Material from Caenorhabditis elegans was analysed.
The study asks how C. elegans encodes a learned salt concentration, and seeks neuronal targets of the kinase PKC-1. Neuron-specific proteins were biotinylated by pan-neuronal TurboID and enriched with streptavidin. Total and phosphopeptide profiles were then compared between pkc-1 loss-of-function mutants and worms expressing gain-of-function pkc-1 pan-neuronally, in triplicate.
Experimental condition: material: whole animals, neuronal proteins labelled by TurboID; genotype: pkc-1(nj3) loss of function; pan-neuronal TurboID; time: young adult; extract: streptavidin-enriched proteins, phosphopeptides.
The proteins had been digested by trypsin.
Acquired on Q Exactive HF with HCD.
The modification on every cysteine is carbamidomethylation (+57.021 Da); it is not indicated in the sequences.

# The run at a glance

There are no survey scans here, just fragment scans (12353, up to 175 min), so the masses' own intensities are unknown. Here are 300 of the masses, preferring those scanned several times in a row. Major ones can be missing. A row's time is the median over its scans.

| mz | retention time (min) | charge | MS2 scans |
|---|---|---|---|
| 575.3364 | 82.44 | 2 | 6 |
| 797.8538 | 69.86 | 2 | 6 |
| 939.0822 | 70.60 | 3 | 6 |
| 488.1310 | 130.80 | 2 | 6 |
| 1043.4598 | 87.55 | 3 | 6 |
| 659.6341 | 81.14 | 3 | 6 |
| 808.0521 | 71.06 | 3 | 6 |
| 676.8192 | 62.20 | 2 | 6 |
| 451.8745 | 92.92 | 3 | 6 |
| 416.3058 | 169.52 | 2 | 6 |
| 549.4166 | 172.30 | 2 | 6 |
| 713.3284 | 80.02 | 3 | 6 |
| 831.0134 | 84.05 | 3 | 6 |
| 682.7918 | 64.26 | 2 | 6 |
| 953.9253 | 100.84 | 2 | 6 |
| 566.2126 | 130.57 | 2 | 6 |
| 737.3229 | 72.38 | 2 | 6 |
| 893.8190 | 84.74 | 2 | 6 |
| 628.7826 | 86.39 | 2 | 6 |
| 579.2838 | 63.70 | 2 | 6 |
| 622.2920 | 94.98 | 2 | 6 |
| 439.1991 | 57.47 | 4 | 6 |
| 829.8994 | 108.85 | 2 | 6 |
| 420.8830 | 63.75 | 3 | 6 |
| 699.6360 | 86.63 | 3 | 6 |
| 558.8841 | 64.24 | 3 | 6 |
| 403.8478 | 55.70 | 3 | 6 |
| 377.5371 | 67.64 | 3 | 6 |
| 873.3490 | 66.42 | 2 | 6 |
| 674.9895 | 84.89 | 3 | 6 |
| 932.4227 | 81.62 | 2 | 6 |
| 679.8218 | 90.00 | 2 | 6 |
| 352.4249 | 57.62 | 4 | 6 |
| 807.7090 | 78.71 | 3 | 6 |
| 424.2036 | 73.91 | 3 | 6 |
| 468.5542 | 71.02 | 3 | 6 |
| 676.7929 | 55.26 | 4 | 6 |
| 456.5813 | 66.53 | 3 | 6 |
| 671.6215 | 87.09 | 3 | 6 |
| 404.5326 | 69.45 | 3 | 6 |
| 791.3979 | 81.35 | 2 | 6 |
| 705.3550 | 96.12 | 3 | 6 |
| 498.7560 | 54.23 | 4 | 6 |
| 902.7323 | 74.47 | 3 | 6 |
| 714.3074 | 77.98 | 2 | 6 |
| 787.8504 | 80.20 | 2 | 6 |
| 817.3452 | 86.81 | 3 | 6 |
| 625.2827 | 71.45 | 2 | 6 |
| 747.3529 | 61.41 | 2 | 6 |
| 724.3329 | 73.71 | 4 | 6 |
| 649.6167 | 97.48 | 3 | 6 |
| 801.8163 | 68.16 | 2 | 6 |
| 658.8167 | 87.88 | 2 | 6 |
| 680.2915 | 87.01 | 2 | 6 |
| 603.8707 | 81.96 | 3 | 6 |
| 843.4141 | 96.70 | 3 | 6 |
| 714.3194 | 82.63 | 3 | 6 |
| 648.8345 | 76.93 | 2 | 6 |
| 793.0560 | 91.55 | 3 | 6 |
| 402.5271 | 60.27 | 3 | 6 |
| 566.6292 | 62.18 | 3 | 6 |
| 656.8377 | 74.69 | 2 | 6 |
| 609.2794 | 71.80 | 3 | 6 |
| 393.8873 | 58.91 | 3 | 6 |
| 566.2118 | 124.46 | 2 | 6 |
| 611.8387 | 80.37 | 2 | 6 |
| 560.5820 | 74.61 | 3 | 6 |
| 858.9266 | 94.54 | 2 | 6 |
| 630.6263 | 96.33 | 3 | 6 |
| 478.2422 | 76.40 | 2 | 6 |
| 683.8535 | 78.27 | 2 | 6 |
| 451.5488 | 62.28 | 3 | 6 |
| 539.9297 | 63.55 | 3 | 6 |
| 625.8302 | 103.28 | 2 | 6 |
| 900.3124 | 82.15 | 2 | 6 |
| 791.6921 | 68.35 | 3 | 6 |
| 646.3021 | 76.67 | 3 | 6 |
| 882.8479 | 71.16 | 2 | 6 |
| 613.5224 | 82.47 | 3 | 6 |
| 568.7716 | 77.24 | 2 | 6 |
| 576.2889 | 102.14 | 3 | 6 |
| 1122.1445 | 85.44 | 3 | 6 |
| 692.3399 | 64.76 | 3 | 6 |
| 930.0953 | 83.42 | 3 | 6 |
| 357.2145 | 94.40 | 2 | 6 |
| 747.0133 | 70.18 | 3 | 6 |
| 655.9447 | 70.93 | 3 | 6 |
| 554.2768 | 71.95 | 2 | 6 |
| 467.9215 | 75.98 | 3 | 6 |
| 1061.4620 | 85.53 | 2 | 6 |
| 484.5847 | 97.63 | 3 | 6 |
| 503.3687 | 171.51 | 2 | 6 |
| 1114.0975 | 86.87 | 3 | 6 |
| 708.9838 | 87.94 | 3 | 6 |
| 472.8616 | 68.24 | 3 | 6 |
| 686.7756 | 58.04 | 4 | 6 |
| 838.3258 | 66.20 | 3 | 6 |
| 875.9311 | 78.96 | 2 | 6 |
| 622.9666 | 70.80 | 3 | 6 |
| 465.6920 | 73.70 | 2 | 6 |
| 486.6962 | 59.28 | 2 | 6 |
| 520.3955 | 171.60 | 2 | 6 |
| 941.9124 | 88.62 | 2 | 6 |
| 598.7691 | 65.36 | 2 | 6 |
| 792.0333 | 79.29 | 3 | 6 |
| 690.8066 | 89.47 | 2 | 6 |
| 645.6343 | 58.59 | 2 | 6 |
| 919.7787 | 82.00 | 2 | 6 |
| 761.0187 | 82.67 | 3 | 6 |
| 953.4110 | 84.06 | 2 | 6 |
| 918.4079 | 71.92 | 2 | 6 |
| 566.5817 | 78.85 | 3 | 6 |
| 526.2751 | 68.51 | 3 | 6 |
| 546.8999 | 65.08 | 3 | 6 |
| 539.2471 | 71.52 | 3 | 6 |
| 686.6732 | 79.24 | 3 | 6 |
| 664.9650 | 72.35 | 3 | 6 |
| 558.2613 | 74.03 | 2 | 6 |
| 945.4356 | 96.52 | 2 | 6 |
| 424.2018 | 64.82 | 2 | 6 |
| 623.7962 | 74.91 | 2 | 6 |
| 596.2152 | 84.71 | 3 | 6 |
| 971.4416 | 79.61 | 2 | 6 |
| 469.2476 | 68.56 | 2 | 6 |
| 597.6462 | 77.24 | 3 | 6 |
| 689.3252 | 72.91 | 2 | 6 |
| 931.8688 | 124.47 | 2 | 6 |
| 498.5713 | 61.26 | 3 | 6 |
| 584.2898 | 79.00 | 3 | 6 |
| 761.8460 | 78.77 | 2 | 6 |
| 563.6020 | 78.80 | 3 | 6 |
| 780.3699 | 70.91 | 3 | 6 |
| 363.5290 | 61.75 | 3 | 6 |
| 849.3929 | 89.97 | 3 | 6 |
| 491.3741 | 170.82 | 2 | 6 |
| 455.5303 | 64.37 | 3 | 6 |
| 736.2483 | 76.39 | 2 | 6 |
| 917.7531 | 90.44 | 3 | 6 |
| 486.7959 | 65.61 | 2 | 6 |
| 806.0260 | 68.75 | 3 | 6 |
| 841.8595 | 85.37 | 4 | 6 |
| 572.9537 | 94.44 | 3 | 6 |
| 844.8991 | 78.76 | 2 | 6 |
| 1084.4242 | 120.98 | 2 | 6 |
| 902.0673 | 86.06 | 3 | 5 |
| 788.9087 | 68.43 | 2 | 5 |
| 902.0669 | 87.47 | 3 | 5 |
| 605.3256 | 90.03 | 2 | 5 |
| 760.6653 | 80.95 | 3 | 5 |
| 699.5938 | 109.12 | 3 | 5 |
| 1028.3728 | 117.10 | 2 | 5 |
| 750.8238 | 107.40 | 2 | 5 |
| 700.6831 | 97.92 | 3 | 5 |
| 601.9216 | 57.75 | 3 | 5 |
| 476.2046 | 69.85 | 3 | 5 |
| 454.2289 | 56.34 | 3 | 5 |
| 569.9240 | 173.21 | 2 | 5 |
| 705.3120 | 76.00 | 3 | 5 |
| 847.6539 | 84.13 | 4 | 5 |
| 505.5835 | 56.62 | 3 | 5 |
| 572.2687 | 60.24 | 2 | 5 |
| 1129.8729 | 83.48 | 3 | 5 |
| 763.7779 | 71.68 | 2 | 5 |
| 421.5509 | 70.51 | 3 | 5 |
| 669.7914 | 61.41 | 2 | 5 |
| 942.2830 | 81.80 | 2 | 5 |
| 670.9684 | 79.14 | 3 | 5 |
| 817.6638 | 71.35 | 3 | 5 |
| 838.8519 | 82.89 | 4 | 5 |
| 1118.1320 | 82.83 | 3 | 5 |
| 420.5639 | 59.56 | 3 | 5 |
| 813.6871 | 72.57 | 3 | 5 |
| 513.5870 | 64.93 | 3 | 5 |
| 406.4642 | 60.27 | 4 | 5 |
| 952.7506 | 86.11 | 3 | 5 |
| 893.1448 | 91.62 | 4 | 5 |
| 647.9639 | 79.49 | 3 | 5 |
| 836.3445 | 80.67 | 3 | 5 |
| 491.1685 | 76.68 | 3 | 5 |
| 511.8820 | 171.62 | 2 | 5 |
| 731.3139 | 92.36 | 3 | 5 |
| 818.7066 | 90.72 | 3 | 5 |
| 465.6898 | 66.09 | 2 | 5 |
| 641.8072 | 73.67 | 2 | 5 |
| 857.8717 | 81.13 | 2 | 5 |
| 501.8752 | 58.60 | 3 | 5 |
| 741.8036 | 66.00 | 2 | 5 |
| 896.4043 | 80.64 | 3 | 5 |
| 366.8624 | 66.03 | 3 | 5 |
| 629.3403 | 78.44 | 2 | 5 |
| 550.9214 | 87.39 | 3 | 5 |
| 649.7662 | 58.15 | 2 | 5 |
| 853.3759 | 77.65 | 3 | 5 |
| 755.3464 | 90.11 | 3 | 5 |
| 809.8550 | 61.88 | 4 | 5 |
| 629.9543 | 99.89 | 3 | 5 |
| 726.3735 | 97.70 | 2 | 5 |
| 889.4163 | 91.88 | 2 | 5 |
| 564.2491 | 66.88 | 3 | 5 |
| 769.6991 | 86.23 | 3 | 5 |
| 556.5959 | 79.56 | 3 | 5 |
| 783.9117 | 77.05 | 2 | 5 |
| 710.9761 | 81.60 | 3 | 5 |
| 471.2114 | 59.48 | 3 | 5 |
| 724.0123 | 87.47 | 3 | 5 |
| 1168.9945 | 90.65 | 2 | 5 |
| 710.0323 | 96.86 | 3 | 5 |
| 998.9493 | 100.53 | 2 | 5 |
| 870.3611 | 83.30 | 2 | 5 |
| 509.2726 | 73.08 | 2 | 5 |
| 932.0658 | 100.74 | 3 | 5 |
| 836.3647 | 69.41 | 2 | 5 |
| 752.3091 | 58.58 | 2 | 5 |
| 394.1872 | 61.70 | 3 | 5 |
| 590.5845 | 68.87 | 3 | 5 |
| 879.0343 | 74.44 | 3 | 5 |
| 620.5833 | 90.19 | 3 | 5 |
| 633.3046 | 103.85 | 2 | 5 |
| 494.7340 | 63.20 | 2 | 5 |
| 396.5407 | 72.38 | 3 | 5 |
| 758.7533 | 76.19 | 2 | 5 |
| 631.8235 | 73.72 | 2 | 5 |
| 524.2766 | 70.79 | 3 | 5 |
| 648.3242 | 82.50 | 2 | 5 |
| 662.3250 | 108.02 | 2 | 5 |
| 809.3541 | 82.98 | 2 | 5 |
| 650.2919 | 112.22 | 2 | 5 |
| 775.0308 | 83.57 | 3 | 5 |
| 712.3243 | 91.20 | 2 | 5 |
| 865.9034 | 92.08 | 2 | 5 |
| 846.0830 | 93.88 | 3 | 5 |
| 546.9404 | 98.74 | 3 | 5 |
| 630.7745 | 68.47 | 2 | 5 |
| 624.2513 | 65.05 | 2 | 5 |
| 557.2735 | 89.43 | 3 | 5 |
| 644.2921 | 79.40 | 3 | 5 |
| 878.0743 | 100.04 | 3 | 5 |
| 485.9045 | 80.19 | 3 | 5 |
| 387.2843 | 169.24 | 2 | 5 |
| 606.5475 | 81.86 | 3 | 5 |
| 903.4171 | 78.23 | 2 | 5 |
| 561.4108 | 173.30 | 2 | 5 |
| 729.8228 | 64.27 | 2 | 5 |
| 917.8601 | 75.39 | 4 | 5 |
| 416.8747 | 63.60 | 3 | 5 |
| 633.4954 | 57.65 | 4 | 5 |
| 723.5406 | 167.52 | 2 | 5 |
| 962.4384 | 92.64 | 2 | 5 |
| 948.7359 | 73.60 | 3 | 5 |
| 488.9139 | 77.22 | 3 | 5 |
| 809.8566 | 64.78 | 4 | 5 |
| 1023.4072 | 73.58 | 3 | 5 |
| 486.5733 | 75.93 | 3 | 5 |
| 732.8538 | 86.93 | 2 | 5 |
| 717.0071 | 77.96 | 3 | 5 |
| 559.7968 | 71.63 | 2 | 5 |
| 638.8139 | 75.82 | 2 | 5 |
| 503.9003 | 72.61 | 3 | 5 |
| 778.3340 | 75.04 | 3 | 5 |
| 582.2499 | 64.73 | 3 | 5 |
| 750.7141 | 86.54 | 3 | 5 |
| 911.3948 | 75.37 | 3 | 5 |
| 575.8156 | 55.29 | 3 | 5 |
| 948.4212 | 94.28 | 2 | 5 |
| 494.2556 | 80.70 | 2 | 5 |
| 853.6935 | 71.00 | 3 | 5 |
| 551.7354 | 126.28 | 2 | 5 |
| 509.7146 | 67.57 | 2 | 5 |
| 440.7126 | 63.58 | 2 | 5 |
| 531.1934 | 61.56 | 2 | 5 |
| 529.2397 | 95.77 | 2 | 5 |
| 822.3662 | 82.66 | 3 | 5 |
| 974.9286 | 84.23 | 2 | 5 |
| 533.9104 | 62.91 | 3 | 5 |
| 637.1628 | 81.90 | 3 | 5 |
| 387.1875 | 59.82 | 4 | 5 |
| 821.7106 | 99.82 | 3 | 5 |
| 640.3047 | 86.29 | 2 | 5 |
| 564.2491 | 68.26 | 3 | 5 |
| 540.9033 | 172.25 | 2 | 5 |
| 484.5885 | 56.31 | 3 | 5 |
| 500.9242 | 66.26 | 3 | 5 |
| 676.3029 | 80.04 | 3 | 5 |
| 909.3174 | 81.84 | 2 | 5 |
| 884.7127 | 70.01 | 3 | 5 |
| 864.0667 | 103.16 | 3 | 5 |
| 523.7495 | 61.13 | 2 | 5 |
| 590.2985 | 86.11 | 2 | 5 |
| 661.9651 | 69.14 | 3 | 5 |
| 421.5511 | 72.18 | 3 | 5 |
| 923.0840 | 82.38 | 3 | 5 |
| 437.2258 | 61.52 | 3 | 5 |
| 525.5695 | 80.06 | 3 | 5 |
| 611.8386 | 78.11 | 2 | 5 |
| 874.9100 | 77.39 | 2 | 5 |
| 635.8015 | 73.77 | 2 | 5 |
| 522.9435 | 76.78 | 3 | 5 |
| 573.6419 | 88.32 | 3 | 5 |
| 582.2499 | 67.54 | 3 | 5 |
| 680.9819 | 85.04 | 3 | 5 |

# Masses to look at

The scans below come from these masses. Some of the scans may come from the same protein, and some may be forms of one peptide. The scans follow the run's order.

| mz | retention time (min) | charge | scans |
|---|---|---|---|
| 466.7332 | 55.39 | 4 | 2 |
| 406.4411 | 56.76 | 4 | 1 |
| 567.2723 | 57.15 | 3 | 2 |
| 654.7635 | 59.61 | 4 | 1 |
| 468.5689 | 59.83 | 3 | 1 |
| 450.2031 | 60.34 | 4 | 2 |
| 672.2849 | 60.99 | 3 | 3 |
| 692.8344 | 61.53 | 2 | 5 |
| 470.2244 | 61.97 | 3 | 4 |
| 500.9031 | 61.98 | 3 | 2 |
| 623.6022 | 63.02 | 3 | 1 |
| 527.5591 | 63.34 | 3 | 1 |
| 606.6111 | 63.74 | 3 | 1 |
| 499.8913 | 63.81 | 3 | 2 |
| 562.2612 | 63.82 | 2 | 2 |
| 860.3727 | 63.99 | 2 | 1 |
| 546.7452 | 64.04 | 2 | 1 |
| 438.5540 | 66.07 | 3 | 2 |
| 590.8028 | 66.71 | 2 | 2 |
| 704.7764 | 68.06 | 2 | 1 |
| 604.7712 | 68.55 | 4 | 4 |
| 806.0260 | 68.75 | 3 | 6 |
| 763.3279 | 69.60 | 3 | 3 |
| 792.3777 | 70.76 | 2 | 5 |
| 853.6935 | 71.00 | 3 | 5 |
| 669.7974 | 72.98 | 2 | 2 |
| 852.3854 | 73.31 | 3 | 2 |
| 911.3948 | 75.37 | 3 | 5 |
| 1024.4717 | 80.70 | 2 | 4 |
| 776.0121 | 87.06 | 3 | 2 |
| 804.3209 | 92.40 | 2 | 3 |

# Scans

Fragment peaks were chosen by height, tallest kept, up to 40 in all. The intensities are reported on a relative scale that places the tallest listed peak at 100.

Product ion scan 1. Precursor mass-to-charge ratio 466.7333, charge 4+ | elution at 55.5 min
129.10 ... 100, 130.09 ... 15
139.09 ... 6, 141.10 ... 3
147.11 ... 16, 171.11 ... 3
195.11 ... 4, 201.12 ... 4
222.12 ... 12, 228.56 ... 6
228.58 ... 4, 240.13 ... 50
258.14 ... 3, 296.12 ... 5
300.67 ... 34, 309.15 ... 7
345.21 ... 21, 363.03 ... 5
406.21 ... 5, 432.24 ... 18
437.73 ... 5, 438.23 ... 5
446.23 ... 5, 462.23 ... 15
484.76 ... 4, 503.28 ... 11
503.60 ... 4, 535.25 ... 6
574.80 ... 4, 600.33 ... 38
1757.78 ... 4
Interpreted peaks: 129.10 is y1-H2O, 240.13 is b2-H2O, 600.33 is y6, 300.67 is y6²⁺, 345.21 is y3, 432.24 is y4, 147.11 is y1, 130.09 is y1-NH3, 462.23 is parent-H2O⁴⁺, 503.28 is y5, 484.76 is y9-H2O²⁺, 258.14 is b2
Rank 1: EKS[Phospho]PEKVEEKPASPTK (0.90)
Source protein: Muscle M-line assembly protein unc-89 (unc-89, O01761)

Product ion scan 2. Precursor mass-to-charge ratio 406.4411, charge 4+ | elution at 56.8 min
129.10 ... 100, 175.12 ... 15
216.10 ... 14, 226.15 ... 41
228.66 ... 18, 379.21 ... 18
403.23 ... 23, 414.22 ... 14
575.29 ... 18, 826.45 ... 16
Interpreted peaks: 403.23 is y3, 575.29 is y9²⁺, 379.21 is y6²⁺, 175.12 is y1, 216.10 is b2
Rank 1: TNEEPKS[Phospho]PEKVER (0.99)
Source protein: Ubiquitin carboxyl-terminal hydrolase 39 (usp-39, O44787)

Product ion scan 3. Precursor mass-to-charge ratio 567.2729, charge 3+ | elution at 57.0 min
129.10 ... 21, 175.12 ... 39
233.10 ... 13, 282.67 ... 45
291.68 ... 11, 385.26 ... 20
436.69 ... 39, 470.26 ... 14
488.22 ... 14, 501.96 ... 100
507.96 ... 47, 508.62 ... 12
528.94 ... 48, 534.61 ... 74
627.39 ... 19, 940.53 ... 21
Interpreted peaks: 534.61 is parent-H3PO4³⁺, 175.12 is y1, 940.53 is y8, 385.26 is y3, 627.39 is y5, 488.22 is b8-H3PO4²⁺
Rank 1: LRS[Phospho]RS[Phospho]PTDNKPIR (0.60) / LRSRS[Phospho]PT[Phospho]DNKPIR (0.25)
Same sequence; the site is what is uncertain.
Source protein: Zinc finger, CCHC-type (CELE_T26C11.4, G1K0V4)

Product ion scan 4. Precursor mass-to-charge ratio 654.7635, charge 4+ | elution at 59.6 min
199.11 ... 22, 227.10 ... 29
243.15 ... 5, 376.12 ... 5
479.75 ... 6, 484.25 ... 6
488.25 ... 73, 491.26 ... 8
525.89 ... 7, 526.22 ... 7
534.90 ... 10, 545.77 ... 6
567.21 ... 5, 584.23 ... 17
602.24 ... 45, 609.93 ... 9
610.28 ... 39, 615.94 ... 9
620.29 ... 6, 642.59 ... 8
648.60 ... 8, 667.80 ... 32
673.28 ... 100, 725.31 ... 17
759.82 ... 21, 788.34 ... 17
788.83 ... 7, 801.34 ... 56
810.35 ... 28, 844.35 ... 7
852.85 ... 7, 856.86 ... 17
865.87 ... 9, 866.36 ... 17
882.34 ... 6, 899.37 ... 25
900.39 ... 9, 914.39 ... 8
Interpreted peaks: 673.28 is b6, 488.25 is y9²⁺, 602.24 is b5, 610.28 is y11²⁺, 667.80 is y12²⁺, 227.10 is internal-PE, 810.35 is y15-H3PO4²⁺, 899.37 is b8, 199.11 is internal-PE-CO, 759.82 is y14-H3PO4²⁺, 584.23 is b5-H2O, 725.31 is y13²⁺, 491.26 is y5, 479.75 is y9-NH3²⁺, 620.29 is y6, 545.77 is y10²⁺, 882.34 is b8-NH3, 243.15 is b2
Rank 1: KNEDDAPETS[Phospho]DDEDQRAETAGSR (0.95)
Source protein: Brix domain-containing protein (CELE_Y69A2AR.1, H2L0R7)

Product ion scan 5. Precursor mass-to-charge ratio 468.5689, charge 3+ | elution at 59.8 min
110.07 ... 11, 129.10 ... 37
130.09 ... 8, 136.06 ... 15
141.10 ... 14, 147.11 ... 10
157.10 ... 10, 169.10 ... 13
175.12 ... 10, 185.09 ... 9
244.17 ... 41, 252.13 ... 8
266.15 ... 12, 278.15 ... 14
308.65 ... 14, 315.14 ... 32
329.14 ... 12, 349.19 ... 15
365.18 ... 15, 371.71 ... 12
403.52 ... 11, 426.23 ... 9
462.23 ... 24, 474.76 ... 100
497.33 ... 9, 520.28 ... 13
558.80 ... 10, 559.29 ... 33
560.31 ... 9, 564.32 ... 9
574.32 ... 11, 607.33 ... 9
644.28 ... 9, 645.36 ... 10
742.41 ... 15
Interpreted peaks: 244.17 is y2, 129.10 is y1-H2O, 742.41 is y8, 371.71 is y8²⁺, 574.32 is y6, 147.11 is y1, 645.36 is y7, 644.28 is b6-H2O, 564.32 is b6-H3PO4, 130.09 is y1-NH3
Rank 1: KAS[Phospho]PPTPAGTTAPK (0.85) / KASPPT[Phospho]PAGTTAPK (0.05)
Same sequence; the site is what is uncertain.
Source protein: AT hook Transcription Factor family (attf-6, Q9XW25)

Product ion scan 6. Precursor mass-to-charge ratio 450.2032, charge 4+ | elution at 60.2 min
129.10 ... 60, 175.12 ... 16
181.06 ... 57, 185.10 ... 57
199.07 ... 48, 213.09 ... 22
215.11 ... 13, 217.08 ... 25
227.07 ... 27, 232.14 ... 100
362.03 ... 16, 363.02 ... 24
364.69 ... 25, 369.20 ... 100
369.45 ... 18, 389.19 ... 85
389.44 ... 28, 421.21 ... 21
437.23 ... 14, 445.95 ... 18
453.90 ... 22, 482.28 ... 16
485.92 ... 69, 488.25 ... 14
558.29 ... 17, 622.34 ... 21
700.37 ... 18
Interpreted peaks: 232.14 is y2, 369.20 is y3, 389.19 is y13⁴⁺, 185.10 is y3²⁺, 389.44 is y13⁴⁺ isotope, 227.07 is b2-H2O, 217.08 is a2, 213.09 is internal-DP, 622.34 is y11-H3PO4²⁺, 445.95 is parent-NH3⁴⁺, 558.29 is y10-H3PO4²⁺, 175.12 is y1, 482.28 is y4, 215.11 is y2-NH3
Rank 1: EDPDKYRSTGS[Phospho]LHGR (0.35) / EDPDKYRS[Phospho]TGSLHGR (0.30) / EDPDKYRST[Phospho]GSLHGR (0.25)
Same sequence; the site is what is uncertain.
Source protein: Major facilitator superfamily (MFS) profile domain-containing protein (mct-6, O17328)

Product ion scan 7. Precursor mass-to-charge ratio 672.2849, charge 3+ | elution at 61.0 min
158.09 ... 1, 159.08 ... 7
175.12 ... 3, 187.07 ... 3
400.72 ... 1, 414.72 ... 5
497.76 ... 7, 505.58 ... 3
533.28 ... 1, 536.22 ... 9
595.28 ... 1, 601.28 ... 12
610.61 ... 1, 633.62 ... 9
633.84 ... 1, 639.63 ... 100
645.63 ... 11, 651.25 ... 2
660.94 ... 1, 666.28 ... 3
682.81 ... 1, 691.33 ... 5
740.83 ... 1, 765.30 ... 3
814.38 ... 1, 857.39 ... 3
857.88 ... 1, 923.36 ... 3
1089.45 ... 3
Interpreted peaks: 639.63 is parent-H3PO4³⁺, 536.22 is y4, 497.76 is b9-H3PO4²⁺, 159.08 is a2, 414.72 is b7²⁺, 691.33 is b13-H3PO4²⁺, 923.36 is y8, 666.28 is parent-H2O³⁺, 765.30 is y6, 187.07 is b2, 175.12 is y1, 1089.45 is y10-H3PO4, 651.25 is y5, 158.09 is y1-NH3, 533.28 is b10-H3PO4²⁺, 682.81 is b12²⁺
Rank 1: DASELRRPS[Phospho]ASNDSNCR (0.85) / DAS[Phospho]ELRRPSASNDSNCR (0.15)
Same sequence; the site is what is uncertain.
Source protein: adenylate cyclase (acy-1, Q19523)

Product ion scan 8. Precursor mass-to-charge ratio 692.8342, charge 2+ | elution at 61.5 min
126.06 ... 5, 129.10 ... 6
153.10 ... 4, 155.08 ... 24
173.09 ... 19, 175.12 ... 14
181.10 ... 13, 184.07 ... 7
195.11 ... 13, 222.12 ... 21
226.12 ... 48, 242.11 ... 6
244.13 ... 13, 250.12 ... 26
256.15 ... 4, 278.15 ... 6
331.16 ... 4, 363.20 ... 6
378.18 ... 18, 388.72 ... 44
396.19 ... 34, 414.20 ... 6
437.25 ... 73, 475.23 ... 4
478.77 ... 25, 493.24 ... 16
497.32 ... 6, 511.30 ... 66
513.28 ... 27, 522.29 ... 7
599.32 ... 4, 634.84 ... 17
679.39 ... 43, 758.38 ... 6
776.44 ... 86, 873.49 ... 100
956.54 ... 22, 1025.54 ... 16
Interpreted peaks: 873.49 is y9, 776.44 is y8, 437.25 is y9²⁺, 511.30 is y5, 226.12 is b3-H2O, 388.72 is y8²⁺, 679.39 is y7, 478.77 is y10-H3PO4²⁺, 155.08 is b2-H2O, 173.09 is b2, 175.12 is y1, 195.11 is internal-PP, 244.13 is b3, 522.29 is y11-H3PO4²⁺, 363.20 is internal-PPPA, 414.20 is b5-H3PO4, 331.16 is b4
Rank 1: ATAST[Phospho]PPPAPPAAR (0.99)
Source protein: Histone-lysine N-methyltransferase, H3 lysine-79 specific (dot-1.1, Q6AW06)

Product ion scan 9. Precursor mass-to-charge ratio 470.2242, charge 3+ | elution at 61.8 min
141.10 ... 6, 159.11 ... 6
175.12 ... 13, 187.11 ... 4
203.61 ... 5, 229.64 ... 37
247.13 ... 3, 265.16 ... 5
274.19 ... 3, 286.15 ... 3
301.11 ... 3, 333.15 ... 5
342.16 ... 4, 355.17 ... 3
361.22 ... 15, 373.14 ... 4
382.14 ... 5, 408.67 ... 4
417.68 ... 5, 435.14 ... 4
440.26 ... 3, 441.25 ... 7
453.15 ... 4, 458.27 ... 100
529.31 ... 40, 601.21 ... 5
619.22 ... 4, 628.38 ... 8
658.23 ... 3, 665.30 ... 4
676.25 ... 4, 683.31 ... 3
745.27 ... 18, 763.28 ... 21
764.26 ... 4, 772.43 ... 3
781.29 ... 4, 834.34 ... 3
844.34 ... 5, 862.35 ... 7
Interpreted peaks: 458.27 is y4, 529.31 is y5, 229.64 is y4²⁺, 763.28 is b7-H2O, 361.22 is y3, 175.12 is y1, 628.38 is y6, 862.35 is b8-H2O, 441.25 is y4-NH3, 159.11 is internal-SV-CO, 382.14 is b7-H2O²⁺, 265.16 is y5²⁺, 764.26 is b7-NH3, 676.25 is b6-H2O, 453.15 is b3, 435.14 is b3-H2O, 781.29 is b7, 187.11 is internal-SV, 619.22 is b5-H2O, 342.16 is b7-H3PO4²⁺, 683.31 is b7-H3PO4, 274.19 is y2, 772.43 is y8, 286.15 is b2, 355.17 is b3-H3PO4, 440.26 is y4-H2O
Rank 1: ERS[Phospho]PSGSVAPSVR (0.99)
Source protein: SAP domain-containing ribonucleoprotein (ccar-1, A0A0S4XR43)

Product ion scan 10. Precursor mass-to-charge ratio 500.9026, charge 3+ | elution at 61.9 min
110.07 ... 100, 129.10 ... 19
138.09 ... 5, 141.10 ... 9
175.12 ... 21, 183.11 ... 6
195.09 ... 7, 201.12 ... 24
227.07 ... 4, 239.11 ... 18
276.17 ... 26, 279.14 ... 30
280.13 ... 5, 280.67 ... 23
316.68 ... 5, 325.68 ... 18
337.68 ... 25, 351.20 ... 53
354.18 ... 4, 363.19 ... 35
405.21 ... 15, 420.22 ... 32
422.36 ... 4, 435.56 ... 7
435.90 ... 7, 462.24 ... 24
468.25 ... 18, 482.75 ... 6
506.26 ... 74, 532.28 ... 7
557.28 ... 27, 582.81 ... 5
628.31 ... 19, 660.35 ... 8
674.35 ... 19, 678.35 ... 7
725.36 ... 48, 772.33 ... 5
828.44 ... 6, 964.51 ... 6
Interpreted peaks: 110.07 is imm. H, 725.36 is y7, 363.19 is y7²⁺, 420.22 is y4, 279.14 is y5²⁺, 557.28 is y5, 201.12 is internal-TV, 175.12 is y1, 628.31 is y6, 239.11 is b2, 468.25 is parent-H3PO4³⁺, 678.35 is b7-H3PO4, 532.28 is y11-H3PO4²⁺, 482.75 is y10-H3PO4²⁺, 183.11 is internal-TV-H2O, 582.81 is y12-H3PO4²⁺, 354.18 is y7-H2O²⁺
Rank 1: HTTVGS[Phospho]IPAHSTGR (0.98)
Source protein: Major facilitator superfamily (MFS) profile domain-containing protein (mct-6, O17328)

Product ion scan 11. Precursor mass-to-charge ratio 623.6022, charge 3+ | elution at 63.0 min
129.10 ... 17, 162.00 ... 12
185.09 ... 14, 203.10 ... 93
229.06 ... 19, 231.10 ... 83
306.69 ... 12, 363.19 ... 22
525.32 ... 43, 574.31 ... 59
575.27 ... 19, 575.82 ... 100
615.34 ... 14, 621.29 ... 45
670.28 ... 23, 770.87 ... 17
Interpreted peaks: 203.10 is a2, 231.10 is b2, 621.29 is y11-H3PO4²⁺, 670.28 is y11²⁺, 363.19 is y3, 575.27 is y5, 770.87 is y14-H3PO4²⁺, 129.10 is y1-H2O
Rank 1: TELGEPTDQRS[Phospho]PDSEK (0.75) / TELGEPT[Phospho]DQRSPDSEK (0.15)
Same sequence; the site is what is uncertain.
Source protein: Putative transporter svop-1 (svop-1, P30638)

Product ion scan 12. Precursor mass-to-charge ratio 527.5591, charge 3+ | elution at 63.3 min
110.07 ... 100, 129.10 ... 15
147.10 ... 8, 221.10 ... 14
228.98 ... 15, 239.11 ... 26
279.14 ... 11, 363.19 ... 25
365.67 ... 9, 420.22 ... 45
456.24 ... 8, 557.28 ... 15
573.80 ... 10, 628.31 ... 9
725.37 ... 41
Against scan 10, this peptide measures about 79.97 Da heavier. The peaks in common include scan 10's b2, y4, y5, y5²⁺, y6, y7 and y7²⁺.
Interpreted peaks: 110.07 is imm. H, 420.22 is y4, 725.37 is y7, 239.11 is b2, 363.19 is y7²⁺, 557.28 is y5, 221.10 is b2-H2O, 279.14 is y5²⁺, 628.31 is y6
Rank 1: HTT[Phospho]VGS[Phospho]IPAHSTGR (0.70) / HT[Phospho]TVGS[Phospho]IPAHSTGR (0.10) / HT[Phospho]T[Phospho]VGSIPAHSTGR (0.10)
Same sequence; the site is what is uncertain.
Source protein: Major facilitator superfamily (MFS) profile domain-containing protein (mct-6, O17328)

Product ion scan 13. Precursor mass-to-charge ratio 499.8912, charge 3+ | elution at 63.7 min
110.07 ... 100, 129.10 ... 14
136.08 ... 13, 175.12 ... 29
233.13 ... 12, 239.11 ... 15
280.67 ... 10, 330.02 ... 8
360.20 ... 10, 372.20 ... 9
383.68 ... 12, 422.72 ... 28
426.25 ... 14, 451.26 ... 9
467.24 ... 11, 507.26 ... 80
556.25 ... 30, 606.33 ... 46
Interpreted peaks: 110.07 is imm. H, 507.26 is y4, 606.33 is y5, 556.25 is b5-H3PO4, 175.12 is y1, 422.72 is y7²⁺, 239.11 is internal-TH, 360.20 is y3, 372.20 is y6²⁺
Rank 1: RNS[Phospho]TDTHVFANR (0.65) / RNST[Phospho]DTHVFANR (0.30)
Same sequence; the site is what is uncertain.
Source protein: Putative serine/threonine-protein kinase C01C4.3 (C01C4.3, Q11090)

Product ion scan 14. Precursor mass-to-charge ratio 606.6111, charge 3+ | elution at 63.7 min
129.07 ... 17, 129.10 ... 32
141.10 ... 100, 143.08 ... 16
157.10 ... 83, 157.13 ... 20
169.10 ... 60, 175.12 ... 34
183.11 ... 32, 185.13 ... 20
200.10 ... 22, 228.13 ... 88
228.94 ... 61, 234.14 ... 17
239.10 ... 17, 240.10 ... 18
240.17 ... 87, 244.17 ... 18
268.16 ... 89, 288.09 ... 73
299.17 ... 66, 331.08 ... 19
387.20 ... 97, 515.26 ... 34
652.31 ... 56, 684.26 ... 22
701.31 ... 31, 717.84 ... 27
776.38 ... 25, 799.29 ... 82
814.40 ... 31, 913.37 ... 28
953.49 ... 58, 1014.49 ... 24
Interpreted peaks: 387.20 is y3, 268.16 is b3-H3PO4, 169.10 is b2-H3PO4, 953.49 is y8, 652.31 is y5, 515.26 is y4, 175.12 is y1, 717.84 is y12-H2O²⁺, 776.38 is y13²⁺
Rank 1: S[Phospho]VVEQNQSTIHQPDR (0.99)
Source protein: WD_REPEATS_REGION domain-containing protein (rbc-2, Q9BL05)

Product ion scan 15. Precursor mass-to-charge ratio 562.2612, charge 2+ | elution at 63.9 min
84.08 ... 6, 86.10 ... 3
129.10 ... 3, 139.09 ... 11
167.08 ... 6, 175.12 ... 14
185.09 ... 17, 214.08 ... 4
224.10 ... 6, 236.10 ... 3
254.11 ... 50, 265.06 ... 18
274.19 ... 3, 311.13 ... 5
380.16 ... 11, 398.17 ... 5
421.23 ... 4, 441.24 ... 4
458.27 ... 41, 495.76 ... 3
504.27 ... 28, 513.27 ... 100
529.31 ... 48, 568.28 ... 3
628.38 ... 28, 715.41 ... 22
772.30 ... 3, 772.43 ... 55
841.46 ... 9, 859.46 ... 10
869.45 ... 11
Relative to scan 9, the neutral mass is about 285.14 Da lighter. Recurring here: that scan's y1, y2, y4, y5, y6 and y8.
Interpreted peaks: 513.27 is parent-H3PO4²⁺, 772.43 is y8, 254.11 is b3-H3PO4, 529.31 is y5, 458.27 is y4, 628.38 is y6, 715.41 is y7, 265.06 is b2, 185.09 is internal-PS, 175.12 is y1, 859.46 is y9, 841.46 is y9-H2O, 167.08 is b2-H3PO4, 311.13 is b4-H3PO4, 398.17 is b5-H3PO4, 421.23 is y9-H2O²⁺, 441.24 is y4-NH3, 568.28 is b7-H3PO4, 274.19 is y2
Rank 1: S[Phospho]PSGSVAPSVR (0.85) / SPS[Phospho]GSVAPSVR (0.15)
Same sequence; the site is what is uncertain.
Source protein: SAP domain-containing ribonucleoprotein (ccar-1, A0A0S4XR43)

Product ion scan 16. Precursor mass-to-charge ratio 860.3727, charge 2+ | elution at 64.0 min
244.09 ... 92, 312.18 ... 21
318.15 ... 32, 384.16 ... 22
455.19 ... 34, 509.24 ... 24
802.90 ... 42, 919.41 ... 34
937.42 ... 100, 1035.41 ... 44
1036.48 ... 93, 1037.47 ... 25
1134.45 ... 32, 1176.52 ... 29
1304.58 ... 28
Interpreted peaks: 937.42 is y10-H3PO4, 1036.48 is y11-H3PO4, 244.09 is b3, 1035.41 is y10, 455.19 is b6-H2O, 1134.45 is y11, 1304.58 is y13
Rank 1: ADGATGIVSSS[Phospho]NSSTASK (0.10) / ADGATGIVSSSNSS[Phospho]TASK (0.10) / ADGATGIVSSSNSSTAS[Phospho]K (0.10) / ADGATGIVSSSNS[Phospho]STASK (0.10)
Same sequence; the site is what is uncertain.
Source protein: Calcium/calmodulin-dependent protein kinase type II (unc-43, O62305), if the peptide is right

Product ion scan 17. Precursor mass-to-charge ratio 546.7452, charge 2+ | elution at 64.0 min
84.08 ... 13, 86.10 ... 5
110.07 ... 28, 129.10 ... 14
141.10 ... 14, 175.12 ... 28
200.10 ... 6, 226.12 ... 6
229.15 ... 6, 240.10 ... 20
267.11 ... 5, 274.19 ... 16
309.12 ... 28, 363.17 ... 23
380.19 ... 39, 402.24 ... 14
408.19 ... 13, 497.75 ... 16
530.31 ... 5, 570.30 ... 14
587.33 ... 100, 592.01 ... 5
Interpreted peaks: 587.33 is y5, 175.12 is y1, 309.12 is b3-H3PO4, 240.10 is b2, 497.75 is parent-H3PO4²⁺, 274.19 is y2, 570.30 is y5-NH3, 402.24 is y3, 408.19 is b4-H3PO4, 530.31 is y4
Rank 1: [Gln->pyro-Glu]-QQS[Phospho]VGQQVR (0.99)
Source protein: Cytosolic purine 5'-nucleotidase (ntfc-1, Q95X21)

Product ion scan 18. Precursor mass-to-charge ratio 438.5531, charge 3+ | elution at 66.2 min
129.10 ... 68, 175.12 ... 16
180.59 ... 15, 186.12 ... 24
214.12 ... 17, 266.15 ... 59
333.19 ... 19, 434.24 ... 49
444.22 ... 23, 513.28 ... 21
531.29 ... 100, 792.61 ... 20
Interpreted peaks: 531.29 is y5, 266.15 is y5²⁺, 434.24 is y4, 513.28 is y5-H2O, 333.19 is y3, 175.12 is y1
Rank 1: KTSVS[Phospho]SLPTSAR (0.30) / KTS[Phospho]VSSLPTSAR (0.30) / KTSVSS[Phospho]LPTSAR (0.20) / KT[Phospho]SVSSLPTSAR (0.10)
Same sequence; the site is what is uncertain.
Source protein: Protein unc-33 (unc-33, Q01630)

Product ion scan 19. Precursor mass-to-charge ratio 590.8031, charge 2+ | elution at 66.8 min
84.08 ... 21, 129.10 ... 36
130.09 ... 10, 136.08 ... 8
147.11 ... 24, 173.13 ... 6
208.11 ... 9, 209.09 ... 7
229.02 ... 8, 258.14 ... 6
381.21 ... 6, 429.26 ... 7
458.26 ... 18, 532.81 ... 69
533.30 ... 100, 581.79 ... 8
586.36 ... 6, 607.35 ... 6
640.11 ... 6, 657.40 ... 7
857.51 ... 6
Interpreted peaks: nothing assigned
Rank 1: unassigned

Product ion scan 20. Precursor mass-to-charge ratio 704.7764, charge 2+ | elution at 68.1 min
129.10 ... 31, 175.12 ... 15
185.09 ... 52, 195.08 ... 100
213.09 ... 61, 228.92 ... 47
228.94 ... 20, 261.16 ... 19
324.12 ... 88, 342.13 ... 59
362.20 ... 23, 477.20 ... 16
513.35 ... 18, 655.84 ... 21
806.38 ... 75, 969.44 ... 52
Interpreted peaks: 806.38 is y7, 213.09 is b2-H3PO4, 342.13 is b3-H3PO4, 969.44 is y8, 129.10 is y1-H2O, 362.20 is y3, 261.16 is y2
Rank 1: [Acetyl]-S[Phospho]TEYGCQVTNK (0.75) / [Acetyl]-ST[Phospho]EYGCQVTNK (0.25)
Same sequence; the site is what is uncertain.
Source protein: Hyaluronan/mRNA-binding protein domain-containing protein (vig-1, H2KYR1)

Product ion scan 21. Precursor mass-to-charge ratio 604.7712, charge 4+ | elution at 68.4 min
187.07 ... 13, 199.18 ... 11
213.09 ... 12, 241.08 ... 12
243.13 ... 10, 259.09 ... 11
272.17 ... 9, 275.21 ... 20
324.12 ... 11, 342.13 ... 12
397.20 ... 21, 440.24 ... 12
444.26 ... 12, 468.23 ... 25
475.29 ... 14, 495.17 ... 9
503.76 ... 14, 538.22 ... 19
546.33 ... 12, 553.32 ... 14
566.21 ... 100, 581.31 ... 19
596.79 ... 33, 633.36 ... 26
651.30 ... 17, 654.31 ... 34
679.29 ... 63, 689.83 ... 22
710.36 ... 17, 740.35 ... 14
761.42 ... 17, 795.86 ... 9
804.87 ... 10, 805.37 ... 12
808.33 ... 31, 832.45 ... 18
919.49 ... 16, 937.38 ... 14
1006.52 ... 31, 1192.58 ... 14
Interpreted peaks: 566.21 is b5, 679.29 is b6, 654.31 is y13²⁺, 596.79 is y12²⁺, 1006.52 is y10, 808.33 is b7, 633.36 is y6, 468.23 is b5-H3PO4, 689.83 is y14²⁺, 397.20 is b4-H3PO4, 275.21 is y2, 581.31 is b6-H3PO4, 538.22 is a5, 832.45 is y8, 761.42 is y7, 651.30 is a6, 710.36 is b7-H3PO4, 919.49 is y9, 475.29 is y4, 740.35 is y15²⁺, 937.38 is b8, 503.76 is y10²⁺, 1192.58 is y12, 187.07 is internal-AD, 805.37 is y16²⁺ isotope, 546.33 is y5, 241.08 is internal-EE-H2O, 259.09 is internal-EE, 243.13 is internal-IE, 804.87 is y16²⁺, 495.17 is b4, 795.86 is y16-H2O²⁺
Rank 1: RNS[Phospho]GAIEETADGESSAQSAAEKK (0.99)
Source protein: Protein unc-33 (unc-33, Q01630)

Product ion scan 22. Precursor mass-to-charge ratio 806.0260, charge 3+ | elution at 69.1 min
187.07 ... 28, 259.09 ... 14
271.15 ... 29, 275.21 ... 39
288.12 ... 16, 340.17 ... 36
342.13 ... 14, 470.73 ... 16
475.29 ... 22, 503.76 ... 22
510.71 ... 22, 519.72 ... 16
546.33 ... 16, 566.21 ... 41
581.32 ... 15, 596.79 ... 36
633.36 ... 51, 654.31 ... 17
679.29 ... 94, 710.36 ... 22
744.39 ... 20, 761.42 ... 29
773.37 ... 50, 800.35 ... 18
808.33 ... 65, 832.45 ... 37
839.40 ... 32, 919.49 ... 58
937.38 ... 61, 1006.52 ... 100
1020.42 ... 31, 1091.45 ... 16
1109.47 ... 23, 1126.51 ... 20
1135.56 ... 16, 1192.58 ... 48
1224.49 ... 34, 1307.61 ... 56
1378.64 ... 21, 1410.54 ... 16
Same neutral mass as scan 21, at another charge. The peaks in common include scan 21's y7, y8, y9, y10, y10²⁺, y12, y12²⁺ and y13²⁺.
Interpreted peaks: 1006.52 is y10, 679.29 is b6, 808.33 is b7, 937.38 is b8, 919.49 is y9, 1307.61 is y13, 633.36 is y6, 773.37 is parent-H3PO4³⁺, 1192.58 is y12, 566.21 is b5, 275.21 is y2, 832.45 is y8, 596.79 is y12²⁺, 340.17 is b3-H3PO4, 1224.49 is b11, 839.40 is b8-H3PO4, 1020.42 is b9-H2O, 761.42 is y7, 271.15 is b2, 187.07 is internal-AD, 1109.47 is b10, 503.76 is y10²⁺, 710.36 is b7-H3PO4, 475.29 is y4, 510.71 is b9-H2O²⁺, 1378.64 is y14, 744.39 is y7-NH3, 1126.51 is b11-H3PO4, 800.35 is parent-NH3³⁺, 654.31 is y13²⁺, 288.12 is internal-TAD, 519.72 is b9²⁺, 1135.56 is y11, 470.73 is b9-H3PO4²⁺, 1410.54 is b13, 546.33 is y5, 1091.45 is b10-H2O, 581.32 is b6-H3PO4, 259.09 is internal-EE
Rank 1: RNS[Phospho]GAIEETADGESSAQSAAEKK (0.99)
Source protein: Protein unc-33 (unc-33, Q01630)

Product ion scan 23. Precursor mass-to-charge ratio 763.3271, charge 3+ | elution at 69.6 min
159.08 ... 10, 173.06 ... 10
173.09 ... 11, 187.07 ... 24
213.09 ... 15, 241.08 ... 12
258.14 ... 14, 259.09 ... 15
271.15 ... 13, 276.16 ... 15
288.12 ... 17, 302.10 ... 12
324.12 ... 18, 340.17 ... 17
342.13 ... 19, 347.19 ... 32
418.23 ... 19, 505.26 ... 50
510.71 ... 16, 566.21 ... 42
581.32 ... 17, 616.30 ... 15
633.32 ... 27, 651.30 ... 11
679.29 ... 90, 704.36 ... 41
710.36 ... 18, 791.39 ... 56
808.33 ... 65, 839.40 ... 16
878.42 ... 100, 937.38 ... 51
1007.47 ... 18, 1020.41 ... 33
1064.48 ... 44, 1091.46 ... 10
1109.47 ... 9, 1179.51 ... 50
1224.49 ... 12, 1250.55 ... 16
Relative to scan 21, the neutral mass is about 128.10 Da lighter. Recurring here: that scan's b5, b6, b7 and b8. Moved by the same mass: that scan's y4 to 347.19 (y3 here), y5 to 418.23 (y4 here), y6 to 505.26 (y5 here), y7 to 633.32 (y6 here), y8 to 704.36 (y7 here).
Interpreted peaks: 878.42 is y9, 679.29 is b6, 808.33 is b7, 791.39 is y8, 937.38 is b8, 1179.51 is y12, 505.26 is y5, 1064.48 is y11, 566.21 is b5, 704.36 is y7, 1020.41 is b9-H2O, 347.19 is y3, 633.32 is y6, 187.07 is internal-AD, 418.23 is y4, 710.36 is b7-H3PO4, 1007.47 is y10, 581.32 is b6-H3PO4, 288.12 is internal-TAD, 340.17 is b3-H3PO4, 839.40 is b8-H3PO4, 1250.55 is y13, 510.71 is b9-H2O²⁺, 259.09 is internal-EE, 616.30 is y6-NH3, 276.16 is y2, 258.14 is y2-H2O, 271.15 is b2, 241.08 is internal-EE-H2O, 1224.49 is b11, 302.10 is internal-DGE, 173.09 is internal-TA, 651.30 is a6, 1091.46 is b10-H2O, 173.06 is internal-DG, 159.08 is internal-SA, 1109.47 is b10
Rank 1: RNS[Phospho]GAIEETADGESSAQSAAEK (0.99)
Source protein: Protein unc-33 (unc-33, Q01630)

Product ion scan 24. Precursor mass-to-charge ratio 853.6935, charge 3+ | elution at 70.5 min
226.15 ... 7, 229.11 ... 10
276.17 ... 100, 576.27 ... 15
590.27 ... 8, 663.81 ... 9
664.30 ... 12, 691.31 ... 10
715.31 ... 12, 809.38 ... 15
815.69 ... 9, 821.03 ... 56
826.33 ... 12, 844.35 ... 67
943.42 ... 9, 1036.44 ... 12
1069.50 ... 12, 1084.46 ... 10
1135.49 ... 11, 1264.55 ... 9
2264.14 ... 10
Interpreted peaks: 276.17 is y2, 844.35 is b7, 821.03 is parent-H3PO4³⁺, 576.27 is y5, 809.38 is y14-H3PO4²⁺, 826.33 is b7-H2O, 1036.44 is y9-H3PO4, 715.31 is b6, 664.30 is b11²⁺ isotope, 1069.50 is b9, 1135.49 is y10-H3PO4, 691.31 is y6, 943.42 is b16-H3PO4²⁺, 1264.55 is y11-H3PO4, 663.81 is b11²⁺, 590.27 is b10-H2O²⁺, 226.15 is internal-PK
Rank 1: ENREGEEPKQEVS[Phospho]FEDGQDTR (0.90)
Source protein: Hyaluronan/mRNA-binding protein domain-containing protein (vig-1, H2KYR1)

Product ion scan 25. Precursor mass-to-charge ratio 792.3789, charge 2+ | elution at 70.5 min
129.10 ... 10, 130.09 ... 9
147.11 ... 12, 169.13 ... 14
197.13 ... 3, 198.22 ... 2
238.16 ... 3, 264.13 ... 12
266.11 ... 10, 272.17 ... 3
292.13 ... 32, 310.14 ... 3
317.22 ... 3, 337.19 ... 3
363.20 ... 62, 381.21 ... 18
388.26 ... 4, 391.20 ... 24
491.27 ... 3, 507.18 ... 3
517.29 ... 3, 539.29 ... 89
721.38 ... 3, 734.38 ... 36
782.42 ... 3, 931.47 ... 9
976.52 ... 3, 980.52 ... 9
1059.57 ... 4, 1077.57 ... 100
Interpreted peaks: 1077.57 is y10, 539.29 is y10²⁺, 169.13 is internal-PV-CO, 147.11 is y1, 129.10 is y1-H2O, 130.09 is y1-NH3, 980.52 is y9, 1059.57 is y10-H2O, 388.26 is y4, 310.14 is b3-H3PO4, 782.42 is y7, 517.29 is y5, 317.22 is y3, 197.13 is internal-PV, 507.18 is b4
Rank 1: [Acetyl]-TS[Phospho]PVPPTHQEAGLK (0.85) / [Acetyl]-T[Phospho]SPVPPTHQEAGLK (0.15)
Same sequence; the site is what is uncertain.
Source protein: CaLponIn-liKe proteins (clik-3, O61848)

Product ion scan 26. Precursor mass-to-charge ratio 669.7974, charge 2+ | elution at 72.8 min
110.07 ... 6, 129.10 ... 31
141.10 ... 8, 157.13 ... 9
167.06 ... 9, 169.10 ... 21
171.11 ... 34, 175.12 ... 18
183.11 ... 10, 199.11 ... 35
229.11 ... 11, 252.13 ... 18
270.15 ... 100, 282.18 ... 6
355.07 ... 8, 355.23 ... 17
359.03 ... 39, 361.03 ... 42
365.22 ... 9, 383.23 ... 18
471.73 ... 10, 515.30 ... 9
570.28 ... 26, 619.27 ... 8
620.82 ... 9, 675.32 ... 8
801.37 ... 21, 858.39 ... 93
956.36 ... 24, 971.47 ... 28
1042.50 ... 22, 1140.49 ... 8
Interpreted peaks: 270.15 is b3, 858.39 is y9-H3PO4, 199.11 is b2, 171.11 is a2, 971.47 is y10-H3PO4, 570.28 is y12-H3PO4²⁺, 956.36 is y9, 801.37 is y8-H3PO4, 169.10 is internal-PA, 175.12 is y1, 383.23 is b4, 252.13 is b3-H2O, 355.23 is a4, 515.30 is y5, 365.22 is b4-H2O, 1140.49 is y11, 675.32 is y6, 141.10 is internal-PA-CO, 619.27 is y12²⁺, 282.18 is internal-PAL
Rank 1: TPALGGS[Phospho]CGPSVR (0.99)
Source protein: adenylate cyclase (acy-1, Q19523)

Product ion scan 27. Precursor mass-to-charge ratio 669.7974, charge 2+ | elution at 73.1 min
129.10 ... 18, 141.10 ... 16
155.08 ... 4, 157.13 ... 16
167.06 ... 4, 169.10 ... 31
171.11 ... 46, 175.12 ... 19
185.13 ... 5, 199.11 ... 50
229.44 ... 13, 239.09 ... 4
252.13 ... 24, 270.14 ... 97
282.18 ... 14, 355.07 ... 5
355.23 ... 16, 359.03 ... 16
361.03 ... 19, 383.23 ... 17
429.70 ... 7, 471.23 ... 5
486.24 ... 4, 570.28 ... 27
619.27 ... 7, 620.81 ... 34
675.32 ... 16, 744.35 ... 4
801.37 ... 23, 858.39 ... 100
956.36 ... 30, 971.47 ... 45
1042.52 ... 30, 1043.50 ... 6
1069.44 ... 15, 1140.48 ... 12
The same precursor as scan 26 and at about the same time. Shared peaks include scan 26's b2, b3, b4, y1, y6, y9, y11 and y12²⁺.
Interpreted peaks: 858.39 is y9-H3PO4, 270.14 is b3, 199.11 is b2, 171.11 is a2, 971.47 is y10-H3PO4, 620.81 is parent-H3PO4²⁺, 169.10 is internal-PA, 956.36 is y9, 1042.52 is y11-H3PO4, 570.28 is y12-H3PO4²⁺, 252.13 is b3-H2O, 801.37 is y8-H3PO4, 175.12 is y1, 383.23 is b4, 141.10 is internal-PA-CO, 355.23 is a4, 157.13 is internal-AL-CO, 675.32 is y6, 1069.44 is y10, 282.18 is internal-PAL, 1140.48 is y11, 619.27 is y12²⁺, 429.70 is y9-H3PO4²⁺, 185.13 is internal-AL, 155.08 is internal-GP, 486.24 is y10-H3PO4²⁺, 744.35 is y7-H3PO4
Rank 1: TPALGGS[Phospho]CGPSVR (0.99)
Source protein: adenylate cyclase (acy-1, Q19523)

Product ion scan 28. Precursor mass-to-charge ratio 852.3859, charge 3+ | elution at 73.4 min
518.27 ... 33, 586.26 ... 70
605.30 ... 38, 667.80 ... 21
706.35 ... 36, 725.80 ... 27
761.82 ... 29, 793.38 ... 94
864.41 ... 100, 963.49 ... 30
Interpreted peaks: 864.41 is y9, 793.38 is y8, 586.26 is b5, 605.30 is y6, 706.35 is y7, 518.27 is y5, 963.49 is y10, 725.80 is b13²⁺
Rank 1: RAENDPPTS[Phospho]TTEAAAVASTSGTQGR (0.30) / RAENDPPTSTT[Phospho]EAAAVASTSGTQGR (0.20) / RAENDPPT[Phospho]STTEAAAVASTSGTQGR (0.20) / RAENDPPTST[Phospho]TEAAAVASTSGTQGR (0.20)
Same sequence; the site is what is uncertain.
Source protein: Piezo-type mechanosensitive ion channel component 1 (pezo-1, A0A061ACU2)

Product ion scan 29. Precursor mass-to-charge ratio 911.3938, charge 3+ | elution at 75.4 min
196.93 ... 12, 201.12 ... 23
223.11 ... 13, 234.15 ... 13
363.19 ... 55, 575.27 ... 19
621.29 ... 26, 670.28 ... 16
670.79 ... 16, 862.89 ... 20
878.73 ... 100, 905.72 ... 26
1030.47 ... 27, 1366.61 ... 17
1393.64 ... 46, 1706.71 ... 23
Interpreted peaks: 878.73 is parent-H3PO4³⁺, 363.19 is y3, 1393.64 is b12, 1030.47 is b18-H3PO4²⁺, 905.72 is parent-NH3³⁺, 621.29 is y11-H3PO4²⁺, 575.27 is y5, 670.79 is y11²⁺ isotope, 670.28 is y11²⁺, 223.11 is a2
Rank 1: YSNLDDRTELGEPTDQRS[Phospho]PDSEK (0.55) / YSNLDDRTELGEPT[Phospho]DQRSPDSEK (0.05)
Same sequence; the site is what is uncertain.
Source protein: Putative transporter svop-1 (svop-1, P30638), if the peptide is right

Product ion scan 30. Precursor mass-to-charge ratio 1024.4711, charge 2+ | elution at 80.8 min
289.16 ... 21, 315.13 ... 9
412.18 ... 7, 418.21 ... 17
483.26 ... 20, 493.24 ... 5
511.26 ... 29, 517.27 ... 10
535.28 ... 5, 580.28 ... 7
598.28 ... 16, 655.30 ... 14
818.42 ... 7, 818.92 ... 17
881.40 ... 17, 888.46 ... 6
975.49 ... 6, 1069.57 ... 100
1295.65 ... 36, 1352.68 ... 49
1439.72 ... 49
Interpreted peaks: 1069.57 is y10, 1352.68 is y13, 1439.72 is y14, 1295.65 is y12, 511.26 is b6-H3PO4, 289.16 is y2, 881.40 is b10-H3PO4, 418.21 is y3, 598.28 is b7-H3PO4, 655.30 is b8-H3PO4, 517.27 is y4, 315.13 is b4-H3PO4, 818.42 is y16²⁺, 412.18 is b5-H3PO4, 975.49 is parent-H3PO4²⁺, 888.46 is y18-H3PO4²⁺, 535.28 is y10²⁺
Rank 1: SSAS[Phospho]PVSGPEPPTSAVVENR (0.70) / S[Phospho]SASPVSGPEPPTSAVVENR (0.15) / SS[Phospho]ASPVSGPEPPTSAVVENR (0.10)
Same sequence; the site is what is uncertain.
Source protein: Bromo domain-containing protein (bet-2, Q20947)

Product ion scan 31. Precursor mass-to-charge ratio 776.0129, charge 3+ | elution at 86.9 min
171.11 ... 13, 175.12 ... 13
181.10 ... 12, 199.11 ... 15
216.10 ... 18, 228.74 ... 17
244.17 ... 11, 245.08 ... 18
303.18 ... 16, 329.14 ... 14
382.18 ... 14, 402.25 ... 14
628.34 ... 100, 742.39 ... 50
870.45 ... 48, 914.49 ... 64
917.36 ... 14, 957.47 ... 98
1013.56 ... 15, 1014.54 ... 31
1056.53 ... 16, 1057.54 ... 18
Interpreted peaks: 628.34 is y5, 957.47 is y8, 742.39 is y6, 870.45 is y7, 216.10 is internal-SQ, 245.08 is internal-ED, 303.18 is y2, 1056.53 is y9, 402.25 is y3, 329.14 is b4-H3PO4, 171.11 is internal-AV, 175.12 is y1
Rank 1: STS[Phospho]AASGAIEDEAVSQNPEVQR (0.25) / S[Phospho]TSAASGAIEDEAVSQNPEVQR (0.25) / ST[Phospho]SAASGAIEDEAVSQNPEVQR (0.20) / STSAAS[Phospho]GAIEDEAVSQNPEVQR (0.15)
Same sequence; the site is what is uncertain.
Source protein: MFS domain-containing protein (mct-4, H2L0E6)

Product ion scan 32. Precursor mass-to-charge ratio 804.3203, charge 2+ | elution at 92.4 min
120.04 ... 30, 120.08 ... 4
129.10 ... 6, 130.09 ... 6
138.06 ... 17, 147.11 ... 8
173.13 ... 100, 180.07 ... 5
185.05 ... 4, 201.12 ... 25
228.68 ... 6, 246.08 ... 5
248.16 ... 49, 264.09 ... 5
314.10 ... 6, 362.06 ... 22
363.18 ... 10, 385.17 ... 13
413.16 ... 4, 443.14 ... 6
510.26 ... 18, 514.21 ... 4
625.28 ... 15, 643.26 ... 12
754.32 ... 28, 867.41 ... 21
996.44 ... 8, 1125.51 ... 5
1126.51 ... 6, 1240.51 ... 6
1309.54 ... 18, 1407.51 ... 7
Interpreted peaks: 173.13 is a2, 248.16 is y2, 754.32 is y6, 201.12 is b2, 867.41 is y7, 510.26 is y4, 1309.54 is y11-H3PO4, 625.28 is y5, 385.17 is b4-H3PO4, 643.26 is b6-H3PO4, 363.18 is y3, 996.44 is y8, 147.11 is y1, 1407.51 is y11, 129.10 is y1-H2O, 1240.51 is y10, 130.09 is y1-NH3, 1126.51 is y9 isotope, 1125.51 is y9, 514.21 is b5-H3PO4, 120.08 is imm. F
Rank 1: TVS[Phospho]DEEIEDFDTK (0.99)
Source protein: E3 ubiquitin-protein ligase RING2 homolog spat-3 (spat-3, H2KYH3)

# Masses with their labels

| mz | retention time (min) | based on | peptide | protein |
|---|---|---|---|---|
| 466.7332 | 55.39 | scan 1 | EKS[Phospho]PEKVEEKPASPTK | unc-89 |
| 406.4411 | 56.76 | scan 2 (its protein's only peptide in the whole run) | TNEEPKS[Phospho]PEKVER | usp-39 (rests on one peptide) |
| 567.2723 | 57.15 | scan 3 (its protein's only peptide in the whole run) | LRS[Phospho]RS[Phospho]PTDNKPIR (site uncertain) | Zinc finger, CCHC-type (G1K0V4) (rests on one peptide) |
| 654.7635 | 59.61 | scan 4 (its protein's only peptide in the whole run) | KNEDDAPETS[Phospho]DDEDQRAETAGSR | Brix domain-containing protein (H2L0R7) (rests on one peptide) |
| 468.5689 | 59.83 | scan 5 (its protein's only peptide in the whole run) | KAS[Phospho]PPTPAGTTAPK (site uncertain) | attf-6 (rests on one peptide) |
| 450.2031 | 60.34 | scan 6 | EDPDKYRSTGS[Phospho]LHGR (site uncertain) | mct-6 |
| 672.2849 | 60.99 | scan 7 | DASELRRPS[Phospho]ASNDSNCR (site uncertain) | acy-1 |
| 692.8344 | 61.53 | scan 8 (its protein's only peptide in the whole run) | ATAST[Phospho]PPPAPPAAR | dot-1.1 (rests on one peptide) |
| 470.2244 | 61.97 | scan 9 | ERS[Phospho]PSGSVAPSVR | ccar-1 |
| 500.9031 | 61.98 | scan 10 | HTTVGS[Phospho]IPAHSTGR | mct-6 |
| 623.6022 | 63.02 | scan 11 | TELGEPTDQRS[Phospho]PDSEK (site uncertain) | svop-1 |
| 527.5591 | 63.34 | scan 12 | HTT[Phospho]VGS[Phospho]IPAHSTGR (site uncertain) | mct-6 |
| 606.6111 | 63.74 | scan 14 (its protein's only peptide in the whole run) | S[Phospho]VVEQNQSTIHQPDR | rbc-2 (rests on one peptide) |
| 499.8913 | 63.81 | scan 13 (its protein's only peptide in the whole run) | RNS[Phospho]TDTHVFANR (site uncertain) | C01C4.3 (rests on one peptide) |
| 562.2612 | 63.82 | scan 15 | S[Phospho]PSGSVAPSVR (site uncertain) | ccar-1 |
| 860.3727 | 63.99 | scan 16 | ADGATGIVSSS[Phospho]NSSTASK (only a guess) | unc-43, if the peptide is right |
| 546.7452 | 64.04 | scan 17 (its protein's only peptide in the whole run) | [Gln->pyro-Glu]-QQS[Phospho]VGQQVR | ntfc-1 (rests on one peptide) |
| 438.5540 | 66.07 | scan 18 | KTSVS[Phospho]SLPTSAR (site uncertain) | unc-33 |
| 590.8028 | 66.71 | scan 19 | unknown | - |
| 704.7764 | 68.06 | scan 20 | [Acetyl]-S[Phospho]TEYGCQVTNK (site uncertain) | vig-1 |
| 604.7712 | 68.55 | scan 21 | RNS[Phospho]GAIEETADGESSAQSAAEKK | unc-33 |
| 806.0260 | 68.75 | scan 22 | RNS[Phospho]GAIEETADGESSAQSAAEKK | unc-33 |
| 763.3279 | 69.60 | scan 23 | RNS[Phospho]GAIEETADGESSAQSAAEK | unc-33 |
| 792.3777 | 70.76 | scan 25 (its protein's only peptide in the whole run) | [Acetyl]-TS[Phospho]PVPPTHQEAGLK (site uncertain) | clik-3 (rests on one peptide) |
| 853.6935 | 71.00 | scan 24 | ENREGEEPKQEVS[Phospho]FEDGQDTR | vig-1 |
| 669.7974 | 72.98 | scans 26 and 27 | TPALGGS[Phospho]CGPSVR | acy-1 |
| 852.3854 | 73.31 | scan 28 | RAENDPPTS[Phospho]TTEAAAVASTSGTQGR (site uncertain) | pezo-1 |
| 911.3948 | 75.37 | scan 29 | YSNLDDRTELGEPTDQRS[Phospho]PDSEK (uncertain) | svop-1, if the peptide is right |
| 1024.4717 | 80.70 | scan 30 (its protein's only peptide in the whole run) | SSAS[Phospho]PVSGPEPPTSAVVENR (site uncertain) | bet-2 (rests on one peptide) |
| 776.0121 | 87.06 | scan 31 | STS[Phospho]AASGAIEDEAVSQNPEVQR (site uncertain) | mct-4 |
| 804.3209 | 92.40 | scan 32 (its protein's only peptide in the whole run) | TVS[Phospho]DEEIEDFDTK | spat-3 (rests on one peptide) |

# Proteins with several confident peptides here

- Scans 6, 10 and 12: 2 peptides of Major facilitator superfamily (MFS) profile domain-containing protein (mct-6, O17328). These scans cover residues 311-339 of its 594 residues.
- Scans 7, 26 and 27: 2 peptides of adenylate cyclase (acy-1, Q19523). These scans cover residues 9-21 and 270-286 of its 1253 residues.
- Scans 9 and 15: 2 peptides of SAP domain-containing ribonucleoprotein (ccar-1, A0A0S4XR43). These scans cover residues 291-303 of its 1215 residues.
- Scans 18, 21, 22 and 23: 3 peptides of Protein unc-33 (unc-33, Q01630). These scans cover residues 86-97 and 297-319 of its 854 residues.
- Scans 20 and 24: 2 peptides of Hyaluronan/mRNA-binding protein domain-containing protein (vig-1, H2KYR1). These scans cover residues 2-12 and 131-151 of its 378 residues.